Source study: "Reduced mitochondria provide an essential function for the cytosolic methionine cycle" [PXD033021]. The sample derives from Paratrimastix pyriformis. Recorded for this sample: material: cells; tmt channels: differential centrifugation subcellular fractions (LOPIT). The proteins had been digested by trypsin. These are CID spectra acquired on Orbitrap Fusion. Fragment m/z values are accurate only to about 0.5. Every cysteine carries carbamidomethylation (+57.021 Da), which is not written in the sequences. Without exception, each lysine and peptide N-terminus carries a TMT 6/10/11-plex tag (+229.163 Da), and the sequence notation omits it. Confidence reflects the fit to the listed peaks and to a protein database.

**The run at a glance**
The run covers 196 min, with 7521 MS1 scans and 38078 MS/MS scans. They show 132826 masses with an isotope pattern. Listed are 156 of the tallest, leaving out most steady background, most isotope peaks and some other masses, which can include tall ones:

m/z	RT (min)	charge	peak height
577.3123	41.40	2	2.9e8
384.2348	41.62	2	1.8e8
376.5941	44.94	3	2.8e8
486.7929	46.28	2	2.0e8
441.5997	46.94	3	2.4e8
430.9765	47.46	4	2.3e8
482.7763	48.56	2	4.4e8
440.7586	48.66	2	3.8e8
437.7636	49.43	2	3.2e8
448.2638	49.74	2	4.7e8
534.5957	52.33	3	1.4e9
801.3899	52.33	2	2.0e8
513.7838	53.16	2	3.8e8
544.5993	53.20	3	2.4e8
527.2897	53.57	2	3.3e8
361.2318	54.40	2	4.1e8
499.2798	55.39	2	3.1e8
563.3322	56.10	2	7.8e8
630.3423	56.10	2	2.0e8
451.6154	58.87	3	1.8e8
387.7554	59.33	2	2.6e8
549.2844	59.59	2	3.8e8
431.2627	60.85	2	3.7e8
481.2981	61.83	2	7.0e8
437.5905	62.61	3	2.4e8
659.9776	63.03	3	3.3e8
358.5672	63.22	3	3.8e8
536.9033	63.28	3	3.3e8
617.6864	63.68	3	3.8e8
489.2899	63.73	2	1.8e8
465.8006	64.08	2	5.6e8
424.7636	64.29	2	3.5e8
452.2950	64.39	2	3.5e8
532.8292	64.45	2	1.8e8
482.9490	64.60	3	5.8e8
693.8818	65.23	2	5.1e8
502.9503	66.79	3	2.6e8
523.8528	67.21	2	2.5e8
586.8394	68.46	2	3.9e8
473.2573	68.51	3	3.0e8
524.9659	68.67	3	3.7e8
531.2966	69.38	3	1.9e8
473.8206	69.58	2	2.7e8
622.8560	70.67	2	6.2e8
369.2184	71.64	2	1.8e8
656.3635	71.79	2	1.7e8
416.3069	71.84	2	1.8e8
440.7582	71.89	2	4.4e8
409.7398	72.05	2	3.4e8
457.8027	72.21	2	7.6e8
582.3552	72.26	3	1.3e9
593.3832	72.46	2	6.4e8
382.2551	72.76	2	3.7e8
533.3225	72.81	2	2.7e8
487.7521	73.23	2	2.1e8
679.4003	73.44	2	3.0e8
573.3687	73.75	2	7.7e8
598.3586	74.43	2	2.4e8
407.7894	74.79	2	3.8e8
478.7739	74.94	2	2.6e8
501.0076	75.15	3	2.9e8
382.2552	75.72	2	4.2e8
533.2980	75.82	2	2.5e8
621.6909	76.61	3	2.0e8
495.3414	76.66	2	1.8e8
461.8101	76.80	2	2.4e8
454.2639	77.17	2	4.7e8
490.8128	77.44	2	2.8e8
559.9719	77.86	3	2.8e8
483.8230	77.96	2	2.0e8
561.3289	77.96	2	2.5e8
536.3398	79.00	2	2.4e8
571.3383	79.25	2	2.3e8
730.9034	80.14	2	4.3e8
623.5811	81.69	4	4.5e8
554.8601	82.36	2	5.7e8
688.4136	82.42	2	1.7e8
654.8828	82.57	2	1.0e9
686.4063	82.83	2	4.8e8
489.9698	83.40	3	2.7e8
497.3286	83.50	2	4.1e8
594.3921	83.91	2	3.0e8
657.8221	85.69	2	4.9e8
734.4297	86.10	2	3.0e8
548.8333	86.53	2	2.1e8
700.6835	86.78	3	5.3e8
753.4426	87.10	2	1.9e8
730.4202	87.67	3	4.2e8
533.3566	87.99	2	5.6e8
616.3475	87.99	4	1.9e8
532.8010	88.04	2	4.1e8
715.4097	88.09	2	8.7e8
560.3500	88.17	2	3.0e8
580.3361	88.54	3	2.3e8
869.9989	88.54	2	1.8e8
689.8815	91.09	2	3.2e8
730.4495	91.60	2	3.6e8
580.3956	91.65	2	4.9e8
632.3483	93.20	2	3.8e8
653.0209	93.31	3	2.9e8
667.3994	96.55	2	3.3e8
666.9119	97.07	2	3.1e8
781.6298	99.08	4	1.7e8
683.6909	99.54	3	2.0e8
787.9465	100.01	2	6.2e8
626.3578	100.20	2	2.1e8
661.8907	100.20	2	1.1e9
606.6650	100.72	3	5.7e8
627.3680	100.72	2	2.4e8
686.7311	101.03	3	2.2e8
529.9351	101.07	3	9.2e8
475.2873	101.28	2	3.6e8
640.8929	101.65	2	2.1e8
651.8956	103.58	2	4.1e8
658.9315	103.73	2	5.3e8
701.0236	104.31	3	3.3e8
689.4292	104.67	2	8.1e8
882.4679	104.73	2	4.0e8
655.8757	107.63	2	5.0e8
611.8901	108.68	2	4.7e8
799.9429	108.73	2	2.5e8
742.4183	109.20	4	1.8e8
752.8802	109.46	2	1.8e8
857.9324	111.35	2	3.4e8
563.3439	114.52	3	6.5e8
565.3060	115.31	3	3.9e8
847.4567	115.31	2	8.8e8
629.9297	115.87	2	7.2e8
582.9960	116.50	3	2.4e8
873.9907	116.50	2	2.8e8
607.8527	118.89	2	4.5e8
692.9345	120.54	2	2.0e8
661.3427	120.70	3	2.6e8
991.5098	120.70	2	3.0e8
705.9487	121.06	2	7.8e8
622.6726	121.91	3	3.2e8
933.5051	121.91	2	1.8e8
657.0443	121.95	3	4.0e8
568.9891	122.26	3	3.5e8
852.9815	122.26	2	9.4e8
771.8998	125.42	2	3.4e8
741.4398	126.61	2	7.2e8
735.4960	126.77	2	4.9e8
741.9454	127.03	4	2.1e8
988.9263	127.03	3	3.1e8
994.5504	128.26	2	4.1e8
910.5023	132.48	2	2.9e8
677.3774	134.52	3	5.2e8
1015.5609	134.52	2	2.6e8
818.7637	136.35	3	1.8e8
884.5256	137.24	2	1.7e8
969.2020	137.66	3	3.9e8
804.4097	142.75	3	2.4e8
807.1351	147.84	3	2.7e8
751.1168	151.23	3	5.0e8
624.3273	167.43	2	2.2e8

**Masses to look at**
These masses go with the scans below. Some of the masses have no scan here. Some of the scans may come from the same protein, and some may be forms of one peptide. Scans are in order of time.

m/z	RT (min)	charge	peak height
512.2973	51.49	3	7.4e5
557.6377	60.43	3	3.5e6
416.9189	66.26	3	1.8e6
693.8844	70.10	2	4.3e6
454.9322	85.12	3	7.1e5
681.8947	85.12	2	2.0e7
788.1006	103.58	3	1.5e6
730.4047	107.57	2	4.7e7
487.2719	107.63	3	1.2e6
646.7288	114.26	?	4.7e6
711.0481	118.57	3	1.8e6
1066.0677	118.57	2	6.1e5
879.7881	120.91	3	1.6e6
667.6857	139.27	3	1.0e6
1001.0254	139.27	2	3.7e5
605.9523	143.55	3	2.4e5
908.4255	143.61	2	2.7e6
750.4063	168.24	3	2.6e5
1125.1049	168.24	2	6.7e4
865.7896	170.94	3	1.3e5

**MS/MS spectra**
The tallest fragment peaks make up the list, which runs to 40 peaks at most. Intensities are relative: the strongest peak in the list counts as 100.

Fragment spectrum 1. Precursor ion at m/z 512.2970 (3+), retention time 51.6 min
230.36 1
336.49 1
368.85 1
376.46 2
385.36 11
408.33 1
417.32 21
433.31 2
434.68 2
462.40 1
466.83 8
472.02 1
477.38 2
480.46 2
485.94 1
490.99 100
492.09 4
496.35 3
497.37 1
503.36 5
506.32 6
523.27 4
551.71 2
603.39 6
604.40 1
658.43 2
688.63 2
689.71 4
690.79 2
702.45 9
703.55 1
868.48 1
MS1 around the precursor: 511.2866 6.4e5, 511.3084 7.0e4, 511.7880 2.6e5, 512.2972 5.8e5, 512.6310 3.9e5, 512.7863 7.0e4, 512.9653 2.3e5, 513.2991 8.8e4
Best match: RGQM[Oxidation]DVLGGK 0.98
From: Pyruvate:ferredoxin oxidoreductase (PAPYR_7937, A0ABQ8UEB4)
Matched peaks:
417.32 b5(2+)
433.31 y2
466.83 b6(2+)
506.32 prec-H2O(3+)
523.27 b7(2+)
603.39 y4
604.40 y4 isotope
702.45 y5
703.55 y5 isotope

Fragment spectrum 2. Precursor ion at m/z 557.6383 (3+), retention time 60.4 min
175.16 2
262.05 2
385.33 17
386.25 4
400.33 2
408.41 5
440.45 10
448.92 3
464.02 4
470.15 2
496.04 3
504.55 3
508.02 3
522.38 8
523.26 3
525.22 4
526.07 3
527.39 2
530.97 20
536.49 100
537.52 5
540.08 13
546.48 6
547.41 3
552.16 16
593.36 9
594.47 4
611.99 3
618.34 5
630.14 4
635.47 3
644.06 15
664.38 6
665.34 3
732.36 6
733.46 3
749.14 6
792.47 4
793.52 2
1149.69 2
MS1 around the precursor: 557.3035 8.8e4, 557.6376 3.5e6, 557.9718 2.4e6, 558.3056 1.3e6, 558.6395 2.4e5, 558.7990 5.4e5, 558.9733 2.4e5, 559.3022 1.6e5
Best match: AVFANM[Oxidation]QAAHPIR 0.99
From: Pyruvate:ferredoxin oxidoreductase (PAPYR_7937, A0ABQ8UEB4)
Matched peaks:
175.16 y1
385.33 y3
386.25 y3 isotope
400.33 b2
440.45 b6(2+)
470.15 y8(2+)
522.38 y4
523.26 y4 isotope
527.39 y9(2+)
530.97 b8-H2O(2+)
540.08 b8(2+)
593.36 y5
594.47 y5 isotope
618.34 b4
644.06 b10(2+)
664.38 y6
665.34 y6 isotope
732.36 b5
733.46 b5 isotope
749.14 b12(2+)
792.47 y7
793.52 y7 isotope
1149.69 b9

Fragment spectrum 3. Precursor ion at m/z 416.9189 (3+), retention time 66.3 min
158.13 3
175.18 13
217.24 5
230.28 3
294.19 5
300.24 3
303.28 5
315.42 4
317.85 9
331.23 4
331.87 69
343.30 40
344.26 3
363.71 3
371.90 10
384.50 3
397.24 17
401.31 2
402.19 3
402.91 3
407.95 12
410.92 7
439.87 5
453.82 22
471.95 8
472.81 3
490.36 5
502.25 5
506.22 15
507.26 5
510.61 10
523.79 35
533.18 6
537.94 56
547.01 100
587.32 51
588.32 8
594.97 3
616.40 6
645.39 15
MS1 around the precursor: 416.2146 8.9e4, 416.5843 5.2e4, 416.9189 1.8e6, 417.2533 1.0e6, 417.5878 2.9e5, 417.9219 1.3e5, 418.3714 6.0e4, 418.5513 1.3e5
Best match: LYRPFPAR 0.99
From: Pyruvate:ferredoxin oxidoreductase (PAPYR_7937, A0ABQ8UEB4)
Matched peaks:
158.13 y1-NH3
175.18 y1
294.19 y5(2+)
331.87 b3(2+)
343.30 y3 or b1
453.82 y7(2+) or b5(2+)
490.36 y4
506.22 b2
507.26 b2 isotope
537.94 b7(2+)
587.32 y5
588.32 y5 isotope
645.39 b3-NH3

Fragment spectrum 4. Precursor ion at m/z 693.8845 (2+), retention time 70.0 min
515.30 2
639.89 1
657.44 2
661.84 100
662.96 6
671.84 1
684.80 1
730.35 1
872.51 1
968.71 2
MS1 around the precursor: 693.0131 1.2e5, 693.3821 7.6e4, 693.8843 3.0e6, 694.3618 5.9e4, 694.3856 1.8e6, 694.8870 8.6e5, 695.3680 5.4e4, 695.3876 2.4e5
Best match: GVEAAPLTPM[Oxidation]R 0.90
From: Pyruvate:ferredoxin oxidoreductase (PAPYR_7937, A0ABQ8UEB4)
Matched peaks:
515.30 b3
657.44 b5

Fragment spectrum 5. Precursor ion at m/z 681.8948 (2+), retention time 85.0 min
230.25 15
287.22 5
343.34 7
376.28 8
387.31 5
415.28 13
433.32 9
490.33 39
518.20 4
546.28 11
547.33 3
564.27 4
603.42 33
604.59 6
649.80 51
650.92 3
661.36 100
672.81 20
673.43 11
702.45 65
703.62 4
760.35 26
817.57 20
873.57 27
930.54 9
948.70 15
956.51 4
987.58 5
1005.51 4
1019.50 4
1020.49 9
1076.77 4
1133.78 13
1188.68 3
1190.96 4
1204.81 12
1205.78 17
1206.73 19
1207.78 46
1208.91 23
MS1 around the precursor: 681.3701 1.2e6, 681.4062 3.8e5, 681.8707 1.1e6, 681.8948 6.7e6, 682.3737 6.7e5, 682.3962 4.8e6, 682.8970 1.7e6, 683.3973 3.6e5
Compared with scan 1, this peptide measures about 172.09 Da lighter. The peaks in common include that scan's y2, y4 and y5.
Best match: GQMDVLGGK 0.99
From: Pyruvate:ferredoxin oxidoreductase (PAPYR_7937, A0ABQ8UEB4)
Matched peaks:
287.22 b1
376.28 y1
387.31 a2
415.28 b2
433.32 y2
490.33 y3
518.20 a3
546.28 b3
547.33 b3 isotope
603.42 y4
604.59 y4 isotope
661.36 b4
672.81 prec-H2O(2+)
702.45 y5
703.62 y5 isotope
760.35 b5
817.57 y6
873.57 b6
930.54 b7
948.70 y7
987.58 b8
1076.77 y8

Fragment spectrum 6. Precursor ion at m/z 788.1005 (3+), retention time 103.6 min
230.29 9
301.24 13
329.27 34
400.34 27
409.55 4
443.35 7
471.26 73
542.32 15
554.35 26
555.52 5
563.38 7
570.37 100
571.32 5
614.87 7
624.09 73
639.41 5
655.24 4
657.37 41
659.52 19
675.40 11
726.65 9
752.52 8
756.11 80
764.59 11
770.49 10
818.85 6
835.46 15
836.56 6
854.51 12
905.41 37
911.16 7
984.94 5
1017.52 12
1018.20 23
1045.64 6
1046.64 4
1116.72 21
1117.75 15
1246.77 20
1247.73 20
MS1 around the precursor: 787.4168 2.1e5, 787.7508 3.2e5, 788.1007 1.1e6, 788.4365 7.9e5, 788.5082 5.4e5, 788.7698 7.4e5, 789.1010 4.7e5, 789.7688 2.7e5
Best match: VPQPPSPIAPGTHQALFYGR 0.99
From: Pyruvate:ferredoxin oxidoreductase (PAPYR_7937, A0ABQ8UEB4)
Matched peaks:
301.24 a1
329.27 b1
542.32 y4
554.35 b3
555.52 b3 isotope
614.87 y11-H2O(2+)
624.09 y11(2+)
659.52 y12(2+)
764.59 y14(2+)
818.85 b14(2+)
835.46 b6
854.51 y7
905.41 y17(2+)
911.16 b16(2+)
984.94 b17(2+)
1017.52 y19(2+)
1045.64 b8
1046.64 b8 isotope
1116.72 b9
1117.75 b9 isotope
1246.77 y11

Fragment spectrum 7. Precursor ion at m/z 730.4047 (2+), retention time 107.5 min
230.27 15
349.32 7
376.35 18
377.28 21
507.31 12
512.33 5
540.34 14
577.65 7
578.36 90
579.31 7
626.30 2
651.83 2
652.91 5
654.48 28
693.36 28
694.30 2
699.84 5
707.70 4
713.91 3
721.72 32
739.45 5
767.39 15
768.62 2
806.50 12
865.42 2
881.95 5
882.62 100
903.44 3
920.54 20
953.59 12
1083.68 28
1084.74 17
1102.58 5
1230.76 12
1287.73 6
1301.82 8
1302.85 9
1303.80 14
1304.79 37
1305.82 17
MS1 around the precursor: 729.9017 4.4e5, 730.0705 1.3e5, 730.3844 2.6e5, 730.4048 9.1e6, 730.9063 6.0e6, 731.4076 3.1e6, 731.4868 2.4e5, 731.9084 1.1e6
Best match: FYNIDAMK 0.99
From: Pyruvate:ferredoxin oxidoreductase (PAPYR_7937, A0ABQ8UEB4)
Matched peaks:
349.32 a1
376.35 y1
377.28 b1
507.31 y2
512.33 a2
540.34 b2
578.36 y3
579.31 y3 isotope
626.30 a3
654.48 b3
693.36 y4
694.30 y4 isotope
721.72 prec-H2O(2+)
739.45 a4
767.39 b4
806.50 y5
865.42 b5-NH3
882.62 b5
903.44 y6-NH3
920.54 y6
953.59 b6
1083.68 y7
1084.74 y7 isotope

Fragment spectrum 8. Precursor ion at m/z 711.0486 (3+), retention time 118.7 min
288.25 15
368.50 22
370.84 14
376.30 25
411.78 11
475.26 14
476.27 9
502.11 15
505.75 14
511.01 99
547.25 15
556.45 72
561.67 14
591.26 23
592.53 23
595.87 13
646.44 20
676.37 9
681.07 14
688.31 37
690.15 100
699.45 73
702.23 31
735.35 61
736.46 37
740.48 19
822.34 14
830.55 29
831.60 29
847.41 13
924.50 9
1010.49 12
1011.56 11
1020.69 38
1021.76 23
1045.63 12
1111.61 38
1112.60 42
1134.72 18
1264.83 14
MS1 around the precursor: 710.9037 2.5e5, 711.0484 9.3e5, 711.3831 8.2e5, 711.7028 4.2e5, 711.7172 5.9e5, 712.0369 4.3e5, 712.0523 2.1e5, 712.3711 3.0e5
Best match: SMVWGGYTPTSPYVK 0.99
From: Pyruvate:ferredoxin oxidoreductase (PAPYR_7937, A0ABQ8UEB4)
Matched peaks:
368.50 y4(2+)
376.30 y1
411.78 y5(2+)
475.26 y2
505.75 b7(2+)
511.01 y7(2+)
547.25 b3
556.45 b8(2+)
561.67 y8(2+)
595.87 b9-H2O(2+)
646.44 b10-H2O(2+)
690.15 b11-H2O(2+)
735.35 y4
736.46 y4 isotope
822.34 y5
847.41 b6
1010.49 b7
1020.69 y7
1021.76 y7 isotope
1111.61 b8

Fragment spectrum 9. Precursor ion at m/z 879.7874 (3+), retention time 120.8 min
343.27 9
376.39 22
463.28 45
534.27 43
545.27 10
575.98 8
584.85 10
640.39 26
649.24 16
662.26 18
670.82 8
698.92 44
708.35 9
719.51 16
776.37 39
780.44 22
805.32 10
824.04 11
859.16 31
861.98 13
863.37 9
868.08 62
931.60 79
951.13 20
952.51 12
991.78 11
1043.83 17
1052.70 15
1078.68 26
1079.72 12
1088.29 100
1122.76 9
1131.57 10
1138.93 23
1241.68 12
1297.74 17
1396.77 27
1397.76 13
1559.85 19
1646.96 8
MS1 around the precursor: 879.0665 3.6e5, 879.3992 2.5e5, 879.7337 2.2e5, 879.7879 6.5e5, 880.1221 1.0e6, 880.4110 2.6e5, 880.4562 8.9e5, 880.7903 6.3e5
Best match: TTIM[Oxidation]IFDTEVYSNTGGQASK 0.99
From: Pyruvate:ferredoxin oxidoreductase (PAPYR_7937, A0ABQ8UEB4)
Matched peaks:
376.39 y1
463.28 y2
534.27 y3
545.27 b3
584.85 b8(2+)
670.82 y11(2+)
698.92 b10(2+)
719.51 y5
776.37 y6
780.44 b11(2+)
805.32 b5
824.04 b12(2+)
931.60 b14(2+)
951.13 b15-H2O(2+)
952.51 b6
991.78 y8
1043.83 b17-H2O(2+)
1052.70 b17(2+)
1078.68 y9
1079.72 y9 isotope
1088.29 b18(2+)
1122.76 b19-H2O(2+)
1131.57 b19(2+)
1241.68 y10
1297.74 b9
1396.77 b10
1397.76 b10 isotope
1559.85 b11
1646.96 b12

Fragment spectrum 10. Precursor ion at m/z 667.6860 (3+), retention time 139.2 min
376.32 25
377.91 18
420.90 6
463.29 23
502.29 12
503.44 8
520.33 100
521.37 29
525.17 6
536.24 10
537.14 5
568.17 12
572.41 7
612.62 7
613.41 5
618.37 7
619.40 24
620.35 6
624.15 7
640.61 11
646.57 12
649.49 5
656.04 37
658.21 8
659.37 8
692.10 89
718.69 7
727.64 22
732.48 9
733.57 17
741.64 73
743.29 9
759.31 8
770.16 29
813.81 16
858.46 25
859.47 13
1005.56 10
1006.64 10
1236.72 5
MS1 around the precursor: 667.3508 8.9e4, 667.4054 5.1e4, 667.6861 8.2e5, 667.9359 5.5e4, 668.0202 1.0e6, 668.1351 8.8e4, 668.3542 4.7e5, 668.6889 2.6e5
Best match: EWLTVFDDM[Oxidation]VGSK 0.99
From: Pyruvate:ferredoxin oxidoreductase (PAPYR_7937, A0ABQ8UEB4)
Matched peaks:
376.32 y1
463.29 y2
502.29 y3-H2O
520.33 y3
521.37 y3 isotope
572.41 y8(2+)
618.37 b8(2+)
619.40 y4
620.35 y4 isotope
692.10 b9(2+)
732.48 b10-H2O(2+)
741.64 b10(2+)
759.31 b4
770.16 b11(2+)
858.46 b5
859.47 b5 isotope
1005.56 b6

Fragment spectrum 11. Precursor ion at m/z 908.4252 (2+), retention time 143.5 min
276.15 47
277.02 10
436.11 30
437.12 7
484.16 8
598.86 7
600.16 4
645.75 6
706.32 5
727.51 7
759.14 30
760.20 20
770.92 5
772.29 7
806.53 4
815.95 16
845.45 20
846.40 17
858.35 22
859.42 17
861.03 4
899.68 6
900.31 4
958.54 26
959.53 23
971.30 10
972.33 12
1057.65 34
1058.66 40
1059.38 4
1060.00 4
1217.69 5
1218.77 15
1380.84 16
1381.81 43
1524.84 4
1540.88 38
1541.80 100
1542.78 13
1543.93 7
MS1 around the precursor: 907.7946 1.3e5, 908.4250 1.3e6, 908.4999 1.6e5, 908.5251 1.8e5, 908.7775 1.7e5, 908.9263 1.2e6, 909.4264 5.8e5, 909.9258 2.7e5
Best match: FNGPSIIVCYCPC 0.99
From: Pyruvate:ferredoxin oxidoreductase (PAPYR_7937, A0ABQ8UEB4)
Matched peaks:
276.15 y2
436.11 y3
437.12 y3 isotope
759.14 y5
845.45 b6
858.35 y6
958.54 b7
971.30 y7
1057.65 b8
1217.69 b9
1380.84 b10
1540.88 b11

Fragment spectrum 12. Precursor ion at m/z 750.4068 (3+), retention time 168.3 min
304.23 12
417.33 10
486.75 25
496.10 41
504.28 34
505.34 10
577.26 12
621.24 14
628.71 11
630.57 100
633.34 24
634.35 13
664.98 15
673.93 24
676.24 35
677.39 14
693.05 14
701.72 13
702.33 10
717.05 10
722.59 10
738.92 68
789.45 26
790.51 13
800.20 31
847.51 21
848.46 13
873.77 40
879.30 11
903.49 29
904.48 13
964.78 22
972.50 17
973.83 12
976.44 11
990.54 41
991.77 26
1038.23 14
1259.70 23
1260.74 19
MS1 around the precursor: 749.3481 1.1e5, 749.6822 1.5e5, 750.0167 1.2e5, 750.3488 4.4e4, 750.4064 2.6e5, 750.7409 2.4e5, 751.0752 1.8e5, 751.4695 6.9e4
Best match: SIFVLNSPWETLESLER 0.99
From: Pyruvate:ferredoxin oxidoreductase (PAPYR_7937, A0ABQ8UEB4)
Matched peaks:
304.23 y2
417.33 y3
504.28 y4
505.34 y4 isotope
577.26 b3
630.57 y10(2+)
633.34 y5
664.98 y11-H2O(2+)
673.93 y11(2+)
676.24 b4
677.39 b4 isotope
693.05 b10-H2O(2+)
701.72 b10(2+)
789.45 b5
790.51 b5 isotope
800.20 b12-H2O(2+)
847.51 y7
848.46 y7 isotope
873.77 b13(2+)
903.49 b6
904.48 b6 isotope
972.50 b7-H2O
973.83 b15(2+)
976.44 y8
990.54 b7
1038.23 b16(2+)
1259.70 y10
1260.74 y10 isotope

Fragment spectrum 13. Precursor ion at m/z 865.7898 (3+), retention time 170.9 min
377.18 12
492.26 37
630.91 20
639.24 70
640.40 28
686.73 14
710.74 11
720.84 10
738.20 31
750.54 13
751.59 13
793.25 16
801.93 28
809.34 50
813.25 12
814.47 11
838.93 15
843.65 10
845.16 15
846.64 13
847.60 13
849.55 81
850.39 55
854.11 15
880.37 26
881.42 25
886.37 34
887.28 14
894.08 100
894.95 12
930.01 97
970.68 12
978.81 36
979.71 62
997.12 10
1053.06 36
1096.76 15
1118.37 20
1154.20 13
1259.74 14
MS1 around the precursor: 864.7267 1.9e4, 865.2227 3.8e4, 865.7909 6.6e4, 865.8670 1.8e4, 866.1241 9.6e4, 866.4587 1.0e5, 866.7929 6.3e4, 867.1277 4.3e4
Best match: QVTAAGEPLYLETLAAVFDSDR 0.90
From: Pyruvate:ferredoxin oxidoreductase (PAPYR_7937, A0ABQ8UEB4)
Matched peaks:
377.18 y3
492.26 y4
639.24 y5
640.40 y5 isotope
686.73 b11(2+)
738.20 y6
750.54 y13(2+)
801.93 b13(2+)
809.34 y7
846.64 y15-H2O(2+)
849.55 b14-H2O(2+)
880.37 y8
886.37 b7
887.28 b7 isotope
894.08 b15(2+)
930.01 b16(2+)
978.81 b17(2+)
1053.06 b18(2+)
1096.76 b9
1259.74 b10

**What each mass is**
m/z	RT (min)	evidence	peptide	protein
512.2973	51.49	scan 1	RGQM[Oxidation]DVLGGK	Pyruvate:ferredoxin oxidoreductase (A0ABQ8UEB4)
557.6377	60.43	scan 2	AVFANM[Oxidation]QAAHPIR	Pyruvate:ferredoxin oxidoreductase (A0ABQ8UEB4)
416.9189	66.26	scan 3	LYRPFPAR	Pyruvate:ferredoxin oxidoreductase (A0ABQ8UEB4)
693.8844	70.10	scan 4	GVEAAPLTPM[Oxidation]R	Pyruvate:ferredoxin oxidoreductase (A0ABQ8UEB4)
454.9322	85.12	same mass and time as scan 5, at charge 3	GQMDVLGGK	Pyruvate:ferredoxin oxidoreductase (A0ABQ8UEB4)
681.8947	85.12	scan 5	GQMDVLGGK	Pyruvate:ferredoxin oxidoreductase (A0ABQ8UEB4)
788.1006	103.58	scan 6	VPQPPSPIAPGTHQALFYGR	Pyruvate:ferredoxin oxidoreductase (A0ABQ8UEB4)
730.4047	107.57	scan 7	FYNIDAMK	Pyruvate:ferredoxin oxidoreductase (A0ABQ8UEB4)
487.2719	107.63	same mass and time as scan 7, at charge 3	FYNIDAMK	Pyruvate:ferredoxin oxidoreductase (A0ABQ8UEB4)
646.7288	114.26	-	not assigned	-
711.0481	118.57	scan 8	SMVWGGYTPTSPYVK	Pyruvate:ferredoxin oxidoreductase (A0ABQ8UEB4)
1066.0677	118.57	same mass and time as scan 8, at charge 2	SMVWGGYTPTSPYVK	Pyruvate:ferredoxin oxidoreductase (A0ABQ8UEB4)
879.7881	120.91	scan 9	TTIM[Oxidation]IFDTEVYSNTGGQASK	Pyruvate:ferredoxin oxidoreductase (A0ABQ8UEB4)
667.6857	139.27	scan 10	EWLTVFDDM[Oxidation]VGSK	Pyruvate:ferredoxin oxidoreductase (A0ABQ8UEB4)
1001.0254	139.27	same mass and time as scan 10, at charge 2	EWLTVFDDM[Oxidation]VGSK	Pyruvate:ferredoxin oxidoreductase (A0ABQ8UEB4)
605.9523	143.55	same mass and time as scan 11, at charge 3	FNGPSIIVCYCPC	Pyruvate:ferredoxin oxidoreductase (A0ABQ8UEB4)
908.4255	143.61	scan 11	FNGPSIIVCYCPC	Pyruvate:ferredoxin oxidoreductase (A0ABQ8UEB4)
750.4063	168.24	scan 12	SIFVLNSPWETLESLER	Pyruvate:ferredoxin oxidoreductase (A0ABQ8UEB4)
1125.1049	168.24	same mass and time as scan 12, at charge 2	SIFVLNSPWETLESLER	Pyruvate:ferredoxin oxidoreductase (A0ABQ8UEB4)
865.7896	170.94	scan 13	QVTAAGEPLYLETLAAVFDSDR	Pyruvate:ferredoxin oxidoreductase (A0ABQ8UEB4)

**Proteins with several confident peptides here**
- Scans 1, 2, 3, 4, 5, 6, 7, 8, 9, 10, 11, 12 and 13: 13 peptides of Pyruvate:ferredoxin oxidoreductase (PAPYR_7937, A0ABQ8UEB4). These scans cover residues 339-346, 367-398, 413-425, 453-472, 555-571, 588-595, 893-907, 934-946, 958-968, 1009-1028 and 1084-1096 of its 1274 residues.